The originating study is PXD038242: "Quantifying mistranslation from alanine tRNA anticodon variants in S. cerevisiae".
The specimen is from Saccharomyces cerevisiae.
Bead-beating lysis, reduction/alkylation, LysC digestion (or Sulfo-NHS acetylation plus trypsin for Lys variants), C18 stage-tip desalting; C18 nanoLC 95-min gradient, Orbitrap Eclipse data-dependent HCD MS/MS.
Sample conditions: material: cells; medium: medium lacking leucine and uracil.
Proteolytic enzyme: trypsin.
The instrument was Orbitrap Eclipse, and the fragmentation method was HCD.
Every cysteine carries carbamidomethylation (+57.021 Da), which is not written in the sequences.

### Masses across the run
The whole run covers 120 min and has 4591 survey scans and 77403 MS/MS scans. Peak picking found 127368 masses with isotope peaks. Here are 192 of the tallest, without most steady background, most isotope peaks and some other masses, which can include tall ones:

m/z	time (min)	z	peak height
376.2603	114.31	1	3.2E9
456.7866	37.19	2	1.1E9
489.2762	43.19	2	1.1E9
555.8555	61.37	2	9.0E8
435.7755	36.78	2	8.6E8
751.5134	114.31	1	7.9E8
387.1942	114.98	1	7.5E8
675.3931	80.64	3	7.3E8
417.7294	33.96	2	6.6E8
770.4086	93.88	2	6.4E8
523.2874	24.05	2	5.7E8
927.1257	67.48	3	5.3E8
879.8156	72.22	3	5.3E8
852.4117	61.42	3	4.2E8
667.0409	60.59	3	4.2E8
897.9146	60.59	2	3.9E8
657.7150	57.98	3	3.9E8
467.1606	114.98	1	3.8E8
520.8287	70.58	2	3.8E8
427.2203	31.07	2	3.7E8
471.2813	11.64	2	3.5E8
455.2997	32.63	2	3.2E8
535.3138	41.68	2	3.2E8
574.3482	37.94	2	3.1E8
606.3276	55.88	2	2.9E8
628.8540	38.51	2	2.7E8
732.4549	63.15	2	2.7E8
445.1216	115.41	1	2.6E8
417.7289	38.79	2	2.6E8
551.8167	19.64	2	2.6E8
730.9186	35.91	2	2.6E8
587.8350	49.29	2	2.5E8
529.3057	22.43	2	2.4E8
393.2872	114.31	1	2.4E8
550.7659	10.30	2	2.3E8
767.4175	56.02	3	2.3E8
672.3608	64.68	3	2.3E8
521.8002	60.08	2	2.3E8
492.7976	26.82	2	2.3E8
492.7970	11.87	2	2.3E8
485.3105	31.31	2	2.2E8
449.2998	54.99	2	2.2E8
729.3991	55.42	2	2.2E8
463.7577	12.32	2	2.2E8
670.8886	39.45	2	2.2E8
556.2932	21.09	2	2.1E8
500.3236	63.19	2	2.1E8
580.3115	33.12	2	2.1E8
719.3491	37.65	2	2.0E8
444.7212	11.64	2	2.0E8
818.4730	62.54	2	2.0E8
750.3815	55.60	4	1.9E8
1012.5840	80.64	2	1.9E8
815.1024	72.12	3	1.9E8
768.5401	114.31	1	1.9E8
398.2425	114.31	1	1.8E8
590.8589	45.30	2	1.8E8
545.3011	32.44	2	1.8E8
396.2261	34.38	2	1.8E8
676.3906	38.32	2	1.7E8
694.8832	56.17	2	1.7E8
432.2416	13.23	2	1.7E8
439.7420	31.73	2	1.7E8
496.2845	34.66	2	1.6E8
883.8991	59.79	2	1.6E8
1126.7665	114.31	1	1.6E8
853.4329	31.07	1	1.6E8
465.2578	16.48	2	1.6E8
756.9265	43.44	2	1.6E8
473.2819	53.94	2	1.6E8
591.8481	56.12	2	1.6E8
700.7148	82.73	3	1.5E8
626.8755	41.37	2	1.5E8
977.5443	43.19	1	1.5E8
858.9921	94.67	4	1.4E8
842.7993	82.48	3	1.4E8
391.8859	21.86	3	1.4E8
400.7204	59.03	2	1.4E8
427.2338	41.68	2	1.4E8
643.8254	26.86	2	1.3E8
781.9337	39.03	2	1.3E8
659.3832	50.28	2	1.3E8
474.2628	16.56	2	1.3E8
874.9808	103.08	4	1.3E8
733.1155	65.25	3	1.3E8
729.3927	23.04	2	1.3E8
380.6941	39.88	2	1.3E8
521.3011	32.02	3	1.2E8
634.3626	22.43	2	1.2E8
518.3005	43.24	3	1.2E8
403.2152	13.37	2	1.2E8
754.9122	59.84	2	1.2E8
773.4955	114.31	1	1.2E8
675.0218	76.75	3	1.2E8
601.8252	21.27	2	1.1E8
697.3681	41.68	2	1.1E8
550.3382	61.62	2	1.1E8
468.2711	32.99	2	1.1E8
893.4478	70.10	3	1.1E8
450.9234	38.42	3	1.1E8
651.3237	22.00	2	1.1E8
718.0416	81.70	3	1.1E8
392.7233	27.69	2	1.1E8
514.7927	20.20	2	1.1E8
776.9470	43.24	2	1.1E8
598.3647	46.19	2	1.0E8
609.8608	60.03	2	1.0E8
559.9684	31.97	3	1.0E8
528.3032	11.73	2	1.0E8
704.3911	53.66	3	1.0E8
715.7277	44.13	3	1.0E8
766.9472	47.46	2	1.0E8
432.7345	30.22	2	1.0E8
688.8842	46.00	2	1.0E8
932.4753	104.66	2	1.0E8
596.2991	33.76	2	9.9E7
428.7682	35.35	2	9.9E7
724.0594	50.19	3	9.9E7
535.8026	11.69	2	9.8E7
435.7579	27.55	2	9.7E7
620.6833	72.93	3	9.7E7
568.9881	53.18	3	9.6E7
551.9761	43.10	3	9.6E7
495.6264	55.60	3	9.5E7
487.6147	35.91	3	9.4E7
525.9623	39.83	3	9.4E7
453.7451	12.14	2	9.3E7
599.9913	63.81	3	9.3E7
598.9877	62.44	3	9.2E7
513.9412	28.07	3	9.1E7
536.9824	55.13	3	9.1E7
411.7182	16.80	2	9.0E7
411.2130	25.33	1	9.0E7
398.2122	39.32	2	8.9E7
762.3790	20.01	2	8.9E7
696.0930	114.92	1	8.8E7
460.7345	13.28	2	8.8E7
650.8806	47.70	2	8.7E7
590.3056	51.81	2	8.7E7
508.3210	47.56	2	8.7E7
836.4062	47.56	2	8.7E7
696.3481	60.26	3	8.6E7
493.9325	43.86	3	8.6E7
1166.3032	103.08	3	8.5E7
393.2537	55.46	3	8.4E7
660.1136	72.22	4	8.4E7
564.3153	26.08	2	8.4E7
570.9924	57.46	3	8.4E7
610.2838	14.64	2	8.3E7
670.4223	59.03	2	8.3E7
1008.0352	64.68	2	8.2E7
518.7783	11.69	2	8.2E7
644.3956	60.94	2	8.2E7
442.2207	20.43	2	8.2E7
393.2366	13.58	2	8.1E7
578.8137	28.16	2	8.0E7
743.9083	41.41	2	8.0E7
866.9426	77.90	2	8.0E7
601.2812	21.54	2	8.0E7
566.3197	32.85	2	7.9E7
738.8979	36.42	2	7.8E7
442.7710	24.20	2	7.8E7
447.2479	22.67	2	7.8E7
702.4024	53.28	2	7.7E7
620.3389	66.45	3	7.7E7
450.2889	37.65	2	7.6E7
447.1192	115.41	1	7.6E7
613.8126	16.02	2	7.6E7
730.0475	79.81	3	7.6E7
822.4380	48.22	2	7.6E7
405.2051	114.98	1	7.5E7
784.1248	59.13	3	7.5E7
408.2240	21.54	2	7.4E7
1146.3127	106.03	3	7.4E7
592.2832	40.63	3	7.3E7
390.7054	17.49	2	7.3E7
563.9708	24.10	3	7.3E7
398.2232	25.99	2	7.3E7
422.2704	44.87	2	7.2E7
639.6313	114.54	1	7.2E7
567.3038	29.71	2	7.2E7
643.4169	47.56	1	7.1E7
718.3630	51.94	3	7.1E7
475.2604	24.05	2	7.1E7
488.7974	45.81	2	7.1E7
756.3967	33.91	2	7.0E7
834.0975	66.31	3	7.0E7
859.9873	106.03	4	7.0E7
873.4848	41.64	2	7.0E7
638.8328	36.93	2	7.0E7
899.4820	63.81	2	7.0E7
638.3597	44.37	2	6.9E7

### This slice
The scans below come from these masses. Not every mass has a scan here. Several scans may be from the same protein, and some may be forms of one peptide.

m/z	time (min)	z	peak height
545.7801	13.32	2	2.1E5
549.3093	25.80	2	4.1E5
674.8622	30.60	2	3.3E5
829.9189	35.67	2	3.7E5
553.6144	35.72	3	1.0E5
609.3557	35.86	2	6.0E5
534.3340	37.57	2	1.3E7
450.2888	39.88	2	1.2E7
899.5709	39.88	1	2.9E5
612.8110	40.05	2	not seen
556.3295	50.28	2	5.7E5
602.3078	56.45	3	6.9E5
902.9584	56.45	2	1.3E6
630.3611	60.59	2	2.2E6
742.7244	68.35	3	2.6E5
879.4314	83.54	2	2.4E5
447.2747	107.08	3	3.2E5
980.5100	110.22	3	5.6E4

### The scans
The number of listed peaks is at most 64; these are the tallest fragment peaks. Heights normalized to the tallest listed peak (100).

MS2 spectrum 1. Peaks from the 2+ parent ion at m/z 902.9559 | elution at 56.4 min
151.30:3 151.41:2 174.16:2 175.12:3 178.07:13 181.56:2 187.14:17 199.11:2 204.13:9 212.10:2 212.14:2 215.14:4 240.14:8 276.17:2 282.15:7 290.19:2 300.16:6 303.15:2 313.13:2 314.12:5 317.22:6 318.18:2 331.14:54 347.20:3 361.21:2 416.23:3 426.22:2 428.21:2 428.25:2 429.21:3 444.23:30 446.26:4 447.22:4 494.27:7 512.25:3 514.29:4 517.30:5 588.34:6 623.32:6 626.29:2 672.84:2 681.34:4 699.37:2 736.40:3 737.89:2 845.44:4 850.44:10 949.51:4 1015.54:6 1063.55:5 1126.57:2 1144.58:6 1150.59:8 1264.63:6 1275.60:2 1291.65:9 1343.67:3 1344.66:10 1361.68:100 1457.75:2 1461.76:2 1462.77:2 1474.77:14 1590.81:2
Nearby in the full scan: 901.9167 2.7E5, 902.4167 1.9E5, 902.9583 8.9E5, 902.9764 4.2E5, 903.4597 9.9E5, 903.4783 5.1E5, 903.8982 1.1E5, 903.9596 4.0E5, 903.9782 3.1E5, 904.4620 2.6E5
Peptide matches:
  CK[+42.0106]LPNSNVNIEFATR (secure)
Fragment assignments:
175.12: y1
212.10: internal PN
276.17: y2
303.15: a2
313.13: b2-H2O
314.12: b2-NH3
331.14: b2
347.20: y3
416.23: a3
426.22: b3-H2O
444.23: b3
494.27: y4
512.25: internal PNSNV
623.32: y5
626.29: internal PNSNVN
672.84: y12-NH3²⁺
681.34: y12²⁺
736.40: y6
737.89: y13²⁺
850.44: y7
949.51: y8
1063.55: y9
1150.59: y10
1264.63: y11
1343.67: y12-H2O
1344.66: y12-NH3
1361.68: y12
1457.75: y13-NH3
1474.77: y13

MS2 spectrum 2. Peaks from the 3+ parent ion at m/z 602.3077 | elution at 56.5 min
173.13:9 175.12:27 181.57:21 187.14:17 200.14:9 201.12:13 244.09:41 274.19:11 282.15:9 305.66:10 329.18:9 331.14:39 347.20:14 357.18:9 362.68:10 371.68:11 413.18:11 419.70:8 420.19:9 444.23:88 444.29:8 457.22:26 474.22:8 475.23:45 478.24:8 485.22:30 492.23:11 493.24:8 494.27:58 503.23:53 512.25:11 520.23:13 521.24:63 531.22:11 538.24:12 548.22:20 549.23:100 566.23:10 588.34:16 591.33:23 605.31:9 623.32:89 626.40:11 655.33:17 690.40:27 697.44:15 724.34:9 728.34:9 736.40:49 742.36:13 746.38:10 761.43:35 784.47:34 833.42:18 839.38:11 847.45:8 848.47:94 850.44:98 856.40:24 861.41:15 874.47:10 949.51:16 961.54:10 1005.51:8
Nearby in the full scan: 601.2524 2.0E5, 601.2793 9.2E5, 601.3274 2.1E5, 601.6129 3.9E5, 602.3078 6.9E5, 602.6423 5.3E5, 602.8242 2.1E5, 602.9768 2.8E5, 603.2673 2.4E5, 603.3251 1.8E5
The same neutral mass as scan 1, at another charge and at about the same time. The peaks in common include scan 1's b3, y1, y3, y4, y5, y6, y7 and y8.
Peptide matches:
  CK[+42.0106]LPNSNVNIEFATR (probable)
  [+42.0106]-CKLPNSNVNIEFATR (outside chance)
Positional isomers that this scan does not fully resolve.
Fragment assignments (top candidate):
175.12: y1
331.14: b2
347.20: y3
357.18: internal NIE
362.68: b6-H2O²⁺
371.68: b6²⁺
413.18: internal PNSN
419.70: b7-H2O²⁺
420.19: b7-NH3²⁺
444.23: b3
478.24: b8²⁺
494.27: y4
512.25: internal PNSNV
605.31: y5-H2O
623.32: y5
655.33: b5
724.34: b6-H2O
736.40: y6
742.36: b6
833.42: y7-NH3
839.38: b7-NH3
850.44: y7
856.40: b7
949.51: y8

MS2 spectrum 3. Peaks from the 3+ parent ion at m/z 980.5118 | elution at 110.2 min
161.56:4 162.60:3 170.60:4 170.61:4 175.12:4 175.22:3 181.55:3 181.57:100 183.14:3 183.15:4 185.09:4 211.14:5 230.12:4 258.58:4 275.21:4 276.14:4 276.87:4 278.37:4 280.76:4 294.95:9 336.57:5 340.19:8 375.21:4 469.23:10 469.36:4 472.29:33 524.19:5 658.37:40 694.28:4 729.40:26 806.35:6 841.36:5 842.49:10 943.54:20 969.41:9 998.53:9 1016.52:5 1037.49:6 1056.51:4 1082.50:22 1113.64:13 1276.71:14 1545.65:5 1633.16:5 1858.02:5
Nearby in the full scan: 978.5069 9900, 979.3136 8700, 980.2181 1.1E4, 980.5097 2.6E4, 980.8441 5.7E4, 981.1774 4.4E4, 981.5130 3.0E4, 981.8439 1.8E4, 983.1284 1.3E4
Peptide matches:
  YCAEK[+42.0106]FQIPLEELYK[+42.0106]TIAWPLSR (probable)
Fragment assignments:
175.12: y1
183.15: internal IP-CO
211.14: internal IP
276.14: internal FQ
340.19: internal PLE
469.23: internal PLEE
472.29: y4
524.19: b4
658.37: y5
694.28: b5
729.40: y6
841.36: b6
842.49: y7
943.54: y8
969.41: b7
1082.50: b8
1113.64: y9
1276.71: y10
1858.02: y15

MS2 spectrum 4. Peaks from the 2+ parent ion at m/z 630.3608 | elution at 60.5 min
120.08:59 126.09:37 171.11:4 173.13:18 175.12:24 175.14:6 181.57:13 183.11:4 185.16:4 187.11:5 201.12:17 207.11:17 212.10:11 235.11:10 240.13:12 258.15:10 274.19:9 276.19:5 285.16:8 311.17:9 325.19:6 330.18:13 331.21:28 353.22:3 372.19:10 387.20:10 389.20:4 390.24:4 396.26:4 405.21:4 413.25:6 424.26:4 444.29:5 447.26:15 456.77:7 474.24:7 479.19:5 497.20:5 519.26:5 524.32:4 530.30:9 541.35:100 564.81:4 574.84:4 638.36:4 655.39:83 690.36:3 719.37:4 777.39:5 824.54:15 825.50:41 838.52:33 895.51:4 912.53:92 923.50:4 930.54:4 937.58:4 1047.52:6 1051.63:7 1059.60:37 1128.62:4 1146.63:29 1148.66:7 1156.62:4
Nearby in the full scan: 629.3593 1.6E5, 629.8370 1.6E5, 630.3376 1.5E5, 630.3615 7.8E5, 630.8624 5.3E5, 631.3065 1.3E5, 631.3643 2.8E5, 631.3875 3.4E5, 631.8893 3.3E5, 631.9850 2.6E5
Peptide matches:
  LSFSK[+42.0106]NPLGVR (secure)
Fragment assignments:
120.08: imm(F)
126.09: imm(K(ac)-NH3)
171.11: internal LG
173.13: a2
175.12: y1
183.11: b2-H2O
201.12: b2
207.11: internal SF-CO
212.10: internal NP
235.11: internal SF
240.13: internal SK[+42.0106]-H2O
258.15: internal SK[+42.0106]
274.19: y2
285.16: internal K[+42.0106]N
325.19: internal NPL
330.18: b3-H2O
331.21: y3
372.19: internal SK[+42.0106]N
387.20: internal FSK[+42.0106]-H2O
405.21: internal FSK[+42.0106]
413.25: y7²⁺
444.29: y4
456.77: y8²⁺
519.26: internal FSK[+42.0106]N
524.32: y5-NH3
530.30: y9²⁺
541.35: y5
564.81: y10-H2O²⁺
638.36: y6-NH3
655.39: y6
719.37: b6
825.50: y7
912.53: y8
1059.60: y9
1128.62: y10-H2O
1146.63: y10

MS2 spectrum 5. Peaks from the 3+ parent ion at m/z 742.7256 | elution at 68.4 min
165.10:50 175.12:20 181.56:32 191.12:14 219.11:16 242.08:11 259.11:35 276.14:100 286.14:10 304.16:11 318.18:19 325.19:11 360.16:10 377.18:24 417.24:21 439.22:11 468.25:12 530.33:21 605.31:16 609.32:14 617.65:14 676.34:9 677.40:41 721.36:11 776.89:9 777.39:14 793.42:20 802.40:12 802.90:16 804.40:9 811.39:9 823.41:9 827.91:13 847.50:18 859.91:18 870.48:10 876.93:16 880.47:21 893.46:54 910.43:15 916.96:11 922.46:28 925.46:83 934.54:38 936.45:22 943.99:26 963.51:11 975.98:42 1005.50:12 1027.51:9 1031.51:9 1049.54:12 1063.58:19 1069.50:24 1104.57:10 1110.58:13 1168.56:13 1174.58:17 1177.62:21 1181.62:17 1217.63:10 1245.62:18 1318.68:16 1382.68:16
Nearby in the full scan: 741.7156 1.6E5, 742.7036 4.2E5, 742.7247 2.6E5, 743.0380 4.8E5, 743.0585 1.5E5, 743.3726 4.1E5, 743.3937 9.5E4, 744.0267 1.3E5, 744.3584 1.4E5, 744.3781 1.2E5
Peptide matches:
  [+42.0106]-SLVHNQTNLNESK[+42.0106]FLIER (secure)
Fragment assignments:
175.12: y1
304.16: y2
417.24: y3
530.33: y4
677.40: y5
721.36: b6
804.40: b7-H2O
847.50: y6
934.54: y7
936.45: b8
1049.54: b9
1063.58: y8
1177.62: y9

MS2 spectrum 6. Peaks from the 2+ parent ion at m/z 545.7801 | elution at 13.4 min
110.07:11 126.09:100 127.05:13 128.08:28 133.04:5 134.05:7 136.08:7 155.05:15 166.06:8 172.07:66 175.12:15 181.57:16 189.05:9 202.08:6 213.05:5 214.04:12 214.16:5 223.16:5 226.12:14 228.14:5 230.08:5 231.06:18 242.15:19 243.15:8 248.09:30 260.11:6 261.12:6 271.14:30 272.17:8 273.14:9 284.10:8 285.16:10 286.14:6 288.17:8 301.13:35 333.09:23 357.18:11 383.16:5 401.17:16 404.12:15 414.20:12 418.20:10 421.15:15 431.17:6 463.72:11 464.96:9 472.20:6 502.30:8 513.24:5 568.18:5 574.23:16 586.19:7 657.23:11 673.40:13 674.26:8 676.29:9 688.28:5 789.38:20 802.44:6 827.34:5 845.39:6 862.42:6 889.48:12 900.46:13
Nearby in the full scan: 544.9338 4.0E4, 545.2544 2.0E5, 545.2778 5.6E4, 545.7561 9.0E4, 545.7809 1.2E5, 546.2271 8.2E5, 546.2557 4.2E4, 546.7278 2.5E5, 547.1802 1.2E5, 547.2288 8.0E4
Peptide matches:
  SNSETNIK[+42.0106]R (probable)
Fragment assignments:
126.09: imm(K(ac)-NH3)
175.12: y1
202.08: b2
261.12: a3
673.40: y5
802.44: y6
889.48: y7

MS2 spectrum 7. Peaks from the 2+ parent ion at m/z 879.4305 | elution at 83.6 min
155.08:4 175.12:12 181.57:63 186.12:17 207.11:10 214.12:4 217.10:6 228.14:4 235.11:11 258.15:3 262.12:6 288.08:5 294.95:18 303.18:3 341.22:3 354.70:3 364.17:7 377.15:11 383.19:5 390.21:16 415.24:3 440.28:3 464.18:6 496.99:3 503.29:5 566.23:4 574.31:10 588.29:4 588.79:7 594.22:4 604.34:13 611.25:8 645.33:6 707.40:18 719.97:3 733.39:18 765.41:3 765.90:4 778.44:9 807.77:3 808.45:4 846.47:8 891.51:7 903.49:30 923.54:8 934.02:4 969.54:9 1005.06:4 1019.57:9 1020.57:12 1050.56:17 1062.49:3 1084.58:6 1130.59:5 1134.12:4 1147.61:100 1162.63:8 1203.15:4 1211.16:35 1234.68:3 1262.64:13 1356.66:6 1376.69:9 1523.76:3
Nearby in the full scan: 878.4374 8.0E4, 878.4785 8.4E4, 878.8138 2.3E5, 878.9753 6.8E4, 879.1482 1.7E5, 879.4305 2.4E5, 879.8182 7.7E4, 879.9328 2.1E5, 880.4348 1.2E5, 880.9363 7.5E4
Peptide matches:
  FSFNDPFGLETISQR (secure)
Fragment assignments:
175.12: y1
207.11: a2
217.10: b2-H2O
235.11: b2
262.12: internal FN
303.18: y2
364.17: b3-H2O
377.15: internal FND
390.21: y3
415.24: internal PFGL
464.18: internal SFND
503.29: y4
574.31: y10²⁺
594.22: b5-NH3
604.34: y5
611.25: b5
733.39: y6
846.47: y7
903.49: y8
1050.56: y9
1130.59: y10-NH3
1147.61: y10
1262.64: y11
1376.69: y12
1523.76: y13

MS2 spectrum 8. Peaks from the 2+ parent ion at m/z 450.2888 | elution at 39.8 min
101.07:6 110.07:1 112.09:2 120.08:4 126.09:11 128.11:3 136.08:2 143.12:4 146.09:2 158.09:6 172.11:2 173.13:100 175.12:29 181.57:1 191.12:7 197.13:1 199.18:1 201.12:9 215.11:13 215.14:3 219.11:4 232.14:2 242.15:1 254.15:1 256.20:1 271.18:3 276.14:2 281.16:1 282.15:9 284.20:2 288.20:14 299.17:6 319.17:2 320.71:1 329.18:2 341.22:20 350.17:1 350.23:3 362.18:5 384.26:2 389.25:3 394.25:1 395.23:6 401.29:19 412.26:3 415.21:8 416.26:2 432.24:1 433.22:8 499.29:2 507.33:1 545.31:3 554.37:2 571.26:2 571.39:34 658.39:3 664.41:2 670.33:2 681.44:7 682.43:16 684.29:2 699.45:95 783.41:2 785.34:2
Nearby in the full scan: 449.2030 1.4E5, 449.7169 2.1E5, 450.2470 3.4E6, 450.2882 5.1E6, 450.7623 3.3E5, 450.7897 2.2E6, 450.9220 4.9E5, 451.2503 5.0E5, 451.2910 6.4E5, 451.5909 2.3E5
Peptide matches:
  SIQK[+42.0106]LIR (secure)
Fragment assignments:
101.07: imm(Q)
112.09: imm(R-NH3)
126.09: imm(K(ac)-NH3)
143.12: imm(K(ac))
158.09: y1-NH3
173.13: a2
175.12: y1
201.12: b2
242.15: internal IQ
256.20: internal K[+42.0106]L-CO
271.18: y2-NH3
284.20: internal K[+42.0106]L
288.20: y2
299.17: internal QK[+42.0106]
329.18: b3
350.23: y5²⁺
384.26: y3-NH3
401.29: y3
412.26: internal IQK[+42.0106]
499.29: b4
554.37: y4-NH3
571.39: y4
682.43: y5-NH3
699.45: y5

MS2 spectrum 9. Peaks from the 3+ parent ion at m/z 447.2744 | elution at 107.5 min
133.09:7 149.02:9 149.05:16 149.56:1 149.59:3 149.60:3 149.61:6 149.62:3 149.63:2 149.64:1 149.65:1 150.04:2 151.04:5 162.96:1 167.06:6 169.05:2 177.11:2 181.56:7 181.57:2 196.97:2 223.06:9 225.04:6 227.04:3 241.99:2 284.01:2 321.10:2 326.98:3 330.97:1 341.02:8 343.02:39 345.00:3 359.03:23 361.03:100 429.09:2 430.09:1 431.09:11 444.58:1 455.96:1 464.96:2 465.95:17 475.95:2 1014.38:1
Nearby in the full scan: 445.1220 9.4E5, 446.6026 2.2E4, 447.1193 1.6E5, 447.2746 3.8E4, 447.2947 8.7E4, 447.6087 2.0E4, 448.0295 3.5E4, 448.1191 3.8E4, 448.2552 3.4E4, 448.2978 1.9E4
Peptide matches: unknown

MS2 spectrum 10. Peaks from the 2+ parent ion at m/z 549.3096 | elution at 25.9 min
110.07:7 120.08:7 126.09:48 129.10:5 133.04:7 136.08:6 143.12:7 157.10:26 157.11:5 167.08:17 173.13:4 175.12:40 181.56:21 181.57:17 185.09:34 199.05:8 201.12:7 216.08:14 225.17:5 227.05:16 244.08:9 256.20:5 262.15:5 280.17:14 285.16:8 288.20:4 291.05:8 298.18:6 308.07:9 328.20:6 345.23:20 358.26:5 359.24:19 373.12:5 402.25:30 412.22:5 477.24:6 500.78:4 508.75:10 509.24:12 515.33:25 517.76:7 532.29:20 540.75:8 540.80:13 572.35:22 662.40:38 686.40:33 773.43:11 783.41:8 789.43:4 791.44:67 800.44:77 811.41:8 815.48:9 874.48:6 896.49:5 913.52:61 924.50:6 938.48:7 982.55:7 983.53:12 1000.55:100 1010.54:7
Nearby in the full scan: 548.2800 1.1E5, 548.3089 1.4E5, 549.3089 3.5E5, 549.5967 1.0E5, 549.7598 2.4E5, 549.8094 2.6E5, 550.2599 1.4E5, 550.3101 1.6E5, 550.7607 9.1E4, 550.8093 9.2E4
Peptide matches:
  PSLNNK[+42.0106]GGIR (secure)
Fragment assignments:
126.09: imm(K(ac)-NH3)
143.12: imm(K(ac))
157.10: a2
157.11: y1-H2O
167.08: b2-H2O
173.13: internal SL-CO
175.12: y1
185.09: b2
201.12: internal SL
280.17: b3-H2O
285.16: internal NK[+42.0106]
288.20: y2
298.18: b3
328.20: y3-NH3
345.23: y3
402.25: y4
412.22: b4
500.78: y9²⁺
540.80: p-NH3²⁺
572.35: y5
686.40: y6
783.41: y7-NH3
800.44: y7
896.49: y8-NH3
913.52: y8
982.55: y9-H2O
983.53: y9-NH3
1000.55: y9

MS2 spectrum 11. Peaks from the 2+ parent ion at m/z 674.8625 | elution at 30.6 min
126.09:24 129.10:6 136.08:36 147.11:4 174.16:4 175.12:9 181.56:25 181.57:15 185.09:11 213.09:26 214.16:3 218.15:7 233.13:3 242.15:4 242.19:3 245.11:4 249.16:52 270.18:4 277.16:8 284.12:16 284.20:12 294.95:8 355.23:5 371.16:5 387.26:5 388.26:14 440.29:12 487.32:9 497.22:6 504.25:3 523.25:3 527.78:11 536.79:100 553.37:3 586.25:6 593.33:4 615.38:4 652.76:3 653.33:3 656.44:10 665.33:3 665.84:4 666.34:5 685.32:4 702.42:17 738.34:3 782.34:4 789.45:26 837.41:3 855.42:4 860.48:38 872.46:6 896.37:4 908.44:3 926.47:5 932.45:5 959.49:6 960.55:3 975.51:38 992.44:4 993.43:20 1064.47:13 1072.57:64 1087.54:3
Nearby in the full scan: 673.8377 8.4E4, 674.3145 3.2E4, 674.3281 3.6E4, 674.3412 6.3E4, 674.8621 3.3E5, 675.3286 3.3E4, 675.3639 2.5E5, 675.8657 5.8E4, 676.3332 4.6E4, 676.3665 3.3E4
Peptide matches:
  YLPDASSQVK[+42.0106]AK (secure)
Fragment assignments:
126.09: imm(K(ac)-NH3)
129.10: y1-H2O
136.08: imm(Y)
147.11: y1
185.09: internal PD-CO
213.09: internal PD
214.16: internal K[+42.0106]A-CO
218.15: y2
242.15: internal K[+42.0106]A
242.19: internal VK[+42.0106]-CO
249.16: a2
270.18: internal VK[+42.0106]
277.16: b2
284.12: internal PDA
371.16: internal PDAS
388.26: y3
487.32: y4
527.78: y10-H2O²⁺
536.79: y10²⁺
586.25: internal PDASSQ
593.33: y11²⁺
615.38: y5
702.42: y6
789.45: y7
860.48: y8
975.51: y9
1072.57: y10

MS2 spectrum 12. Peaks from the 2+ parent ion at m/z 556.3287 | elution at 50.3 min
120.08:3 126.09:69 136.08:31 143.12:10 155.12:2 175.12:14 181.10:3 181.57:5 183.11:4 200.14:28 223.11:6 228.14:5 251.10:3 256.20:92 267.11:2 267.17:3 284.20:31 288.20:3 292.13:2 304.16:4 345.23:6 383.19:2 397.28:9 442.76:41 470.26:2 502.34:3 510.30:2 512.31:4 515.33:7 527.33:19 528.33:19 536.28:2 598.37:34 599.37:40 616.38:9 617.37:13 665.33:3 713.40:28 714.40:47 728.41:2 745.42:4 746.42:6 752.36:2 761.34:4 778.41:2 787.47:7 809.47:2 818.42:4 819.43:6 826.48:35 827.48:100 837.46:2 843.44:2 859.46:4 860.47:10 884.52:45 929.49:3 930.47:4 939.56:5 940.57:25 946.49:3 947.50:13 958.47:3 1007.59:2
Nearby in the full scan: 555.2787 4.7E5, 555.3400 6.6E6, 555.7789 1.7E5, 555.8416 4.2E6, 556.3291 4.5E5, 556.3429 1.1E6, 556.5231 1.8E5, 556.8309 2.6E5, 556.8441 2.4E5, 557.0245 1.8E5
Peptide matches:
  NLPK[+42.0106]DITLR (secure)
Fragment assignments:
126.09: imm(K(ac)-NH3)
143.12: imm(K(ac))
175.12: y1
200.14: a2
228.14: b2
288.20: y2
442.76: y7²⁺
502.34: y4
787.47: y6
884.52: y7

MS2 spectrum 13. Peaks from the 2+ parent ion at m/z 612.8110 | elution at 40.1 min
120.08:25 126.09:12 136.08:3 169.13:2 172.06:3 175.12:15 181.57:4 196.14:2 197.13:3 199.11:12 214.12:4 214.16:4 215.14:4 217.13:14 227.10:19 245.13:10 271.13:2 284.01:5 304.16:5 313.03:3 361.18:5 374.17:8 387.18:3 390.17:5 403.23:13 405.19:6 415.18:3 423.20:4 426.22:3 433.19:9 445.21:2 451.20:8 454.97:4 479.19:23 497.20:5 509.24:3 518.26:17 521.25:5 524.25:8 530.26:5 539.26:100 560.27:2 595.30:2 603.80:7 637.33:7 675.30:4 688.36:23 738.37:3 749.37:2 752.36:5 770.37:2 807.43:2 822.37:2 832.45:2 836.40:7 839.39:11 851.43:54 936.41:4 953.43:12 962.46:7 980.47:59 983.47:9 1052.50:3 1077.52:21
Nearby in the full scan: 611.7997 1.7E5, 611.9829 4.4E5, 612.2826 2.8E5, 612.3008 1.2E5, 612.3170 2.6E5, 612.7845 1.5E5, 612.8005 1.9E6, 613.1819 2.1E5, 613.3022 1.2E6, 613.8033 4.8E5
Peptide matches:
  QLFSNQQGFR (probable)
Fragment assignments:
120.08: imm(F)
175.12: y1
214.16: a2
603.80: p-H2O²⁺
749.37: y6
836.40: y7
983.47: y8

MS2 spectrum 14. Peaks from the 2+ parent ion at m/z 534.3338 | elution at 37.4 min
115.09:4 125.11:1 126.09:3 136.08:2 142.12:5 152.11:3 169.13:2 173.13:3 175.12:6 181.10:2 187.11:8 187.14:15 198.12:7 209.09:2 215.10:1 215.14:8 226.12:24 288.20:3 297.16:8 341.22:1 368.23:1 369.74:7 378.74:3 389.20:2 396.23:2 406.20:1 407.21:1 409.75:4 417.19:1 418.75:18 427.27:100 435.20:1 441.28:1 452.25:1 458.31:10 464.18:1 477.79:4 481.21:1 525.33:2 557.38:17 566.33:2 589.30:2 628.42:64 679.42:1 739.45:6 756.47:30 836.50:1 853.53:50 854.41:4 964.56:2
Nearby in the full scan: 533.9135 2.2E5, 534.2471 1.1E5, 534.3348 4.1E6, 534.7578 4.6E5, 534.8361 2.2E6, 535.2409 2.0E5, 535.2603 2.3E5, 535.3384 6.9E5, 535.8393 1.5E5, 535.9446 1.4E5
Peptide matches:
  LTPQAVK[+42.0106]IR (secure)
Fragment assignments:
126.09: imm(K(ac)-NH3)
175.12: y1
187.14: a2
198.12: internal PQ-CO
215.14: b2
226.12: internal PQ
288.20: y2
297.16: internal PQA
341.22: internal AVK[+42.0106]
378.74: y6²⁺
396.23: internal PQAV
418.75: y7-NH3²⁺
427.27: y7²⁺
441.28: y3-NH3
458.31: y3
477.79: y8²⁺
525.33: p-H2O²⁺
557.38: y4
566.33: internal PQAVK[+42.0106]
628.42: y5
679.42: internal PQAVK[+42.0106]I
739.45: y6-NH3
756.47: y6
836.50: y7-NH3
853.53: y7

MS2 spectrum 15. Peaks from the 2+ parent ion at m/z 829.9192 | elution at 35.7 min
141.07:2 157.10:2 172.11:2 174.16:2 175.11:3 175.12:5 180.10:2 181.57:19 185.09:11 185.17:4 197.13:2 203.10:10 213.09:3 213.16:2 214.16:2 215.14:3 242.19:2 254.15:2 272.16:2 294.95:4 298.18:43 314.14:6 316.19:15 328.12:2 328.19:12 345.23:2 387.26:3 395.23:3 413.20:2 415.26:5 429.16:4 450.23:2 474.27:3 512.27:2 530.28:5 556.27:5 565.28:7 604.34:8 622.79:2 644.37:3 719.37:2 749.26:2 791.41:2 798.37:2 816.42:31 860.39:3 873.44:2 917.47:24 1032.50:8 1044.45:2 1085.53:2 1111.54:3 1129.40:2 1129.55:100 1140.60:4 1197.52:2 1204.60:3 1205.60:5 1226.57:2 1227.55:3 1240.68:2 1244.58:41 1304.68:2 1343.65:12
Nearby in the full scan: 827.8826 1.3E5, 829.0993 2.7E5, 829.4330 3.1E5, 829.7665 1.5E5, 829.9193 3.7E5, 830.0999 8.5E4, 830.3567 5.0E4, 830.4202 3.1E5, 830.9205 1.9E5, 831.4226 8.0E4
Peptide matches:
  TTLVDPDTPDSAK[+42.0106]TR (secure)
Fragment assignments:
175.11: a2
175.12: y1
185.09: b2-H2O
185.17: internal LV-CO
197.13: internal TL-H2O
203.10: b2
213.09: internal DP
213.16: internal LV
215.14: internal TL
254.15: internal K[+42.0106]T-H2O
272.16: internal K[+42.0106]T
298.18: b3-H2O
314.14: internal PDT
316.19: b3
328.12: internal DPD
328.19: internal LVD
387.26: a4
415.26: b4
429.16: internal DPDT
450.23: y8-H2O²⁺
512.27: b5-H2O
530.28: b5
556.27: y10-H2O²⁺
565.28: y10²⁺
604.34: y5
622.79: y11²⁺
719.37: y6
816.42: y7
917.47: y8
1032.50: y9
1111.54: y10-H2O
1129.55: y10
1226.57: y11-H2O
1227.55: y11-NH3
1244.58: y11
1343.65: y12

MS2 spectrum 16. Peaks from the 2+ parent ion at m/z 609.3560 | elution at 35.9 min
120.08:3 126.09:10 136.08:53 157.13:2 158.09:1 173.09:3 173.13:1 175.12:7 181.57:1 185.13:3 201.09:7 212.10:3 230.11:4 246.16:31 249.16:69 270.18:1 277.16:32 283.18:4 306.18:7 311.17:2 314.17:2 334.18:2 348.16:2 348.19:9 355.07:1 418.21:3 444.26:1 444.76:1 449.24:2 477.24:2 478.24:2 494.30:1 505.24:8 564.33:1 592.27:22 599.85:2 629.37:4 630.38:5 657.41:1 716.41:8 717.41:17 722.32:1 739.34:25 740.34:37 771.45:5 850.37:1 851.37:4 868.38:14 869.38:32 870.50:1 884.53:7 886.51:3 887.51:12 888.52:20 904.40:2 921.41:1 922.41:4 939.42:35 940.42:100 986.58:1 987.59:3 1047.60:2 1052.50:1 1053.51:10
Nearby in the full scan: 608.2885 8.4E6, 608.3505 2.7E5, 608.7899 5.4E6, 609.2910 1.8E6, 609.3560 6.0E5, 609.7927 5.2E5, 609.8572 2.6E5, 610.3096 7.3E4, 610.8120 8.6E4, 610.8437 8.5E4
Peptide matches: unknown

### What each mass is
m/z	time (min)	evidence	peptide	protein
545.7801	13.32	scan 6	SNSETNIK[+42.0106]R	WHI4
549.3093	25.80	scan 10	PSLNNK[+42.0106]GGIR	WHI4
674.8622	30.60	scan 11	YLPDASSQVK[+42.0106]AK	POR1
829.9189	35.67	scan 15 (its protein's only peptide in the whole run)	TTLVDPDTPDSAK[+42.0106]TR	SKN1 (rests on one peptide)
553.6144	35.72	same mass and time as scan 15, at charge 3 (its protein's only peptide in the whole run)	TTLVDPDTPDSAK[+42.0106]TR	SKN1 (rests on one peptide)
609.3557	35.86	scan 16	no label	-
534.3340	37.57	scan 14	LTPQAVK[+42.0106]IR	SUI2
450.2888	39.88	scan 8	SIQK[+42.0106]LIR	SUI2
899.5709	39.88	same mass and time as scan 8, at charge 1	SIQK[+42.0106]LIR	SUI2
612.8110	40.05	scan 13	QLFSNQQGFR	WHI4
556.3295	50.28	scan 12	NLPK[+42.0106]DITLR	WHI4
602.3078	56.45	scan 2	CK[+42.0106]LPNSNVNIEFATR (site uncertain)	POR1
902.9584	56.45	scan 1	CK[+42.0106]LPNSNVNIEFATR	POR1
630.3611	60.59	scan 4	LSFSK[+42.0106]NPLGVR	WHI4 (or a close relative)
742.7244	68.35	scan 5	[+42.0106]-SLVHNQTNLNESK[+42.0106]FLIER	WHI4
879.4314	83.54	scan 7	FSFNDPFGLETISQR	WHI4
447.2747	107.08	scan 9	no label	-
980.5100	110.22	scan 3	YCAEK[+42.0106]FQIPLEELYK[+42.0106]TIAWPLSR	SUI2

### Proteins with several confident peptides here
- Scans 1, 2 and 11: 2 peptides of Non-selective voltage-gated ion channel 1 (POR1, P04840). These scans cover residues 210-236 of its 283 residues.
- Scans 3, 8 and 14: 3 peptides of Eukaryotic translation initiation factor 2 subunit alpha (SUI2, P20459). These scans cover residues 58-64, 114-136 and 177-185 of its 304 residues.
- Scans 4, 5, 6, 7, 10, 12 and 13: 7 peptides of Protein WHI4 (WHI4, Q07655). These scans cover residues 2-19, 49-57, 107-115, 257-271, 551-560 and 610-630 of its 649 residues. 1 of the peptides could also come from a close relative.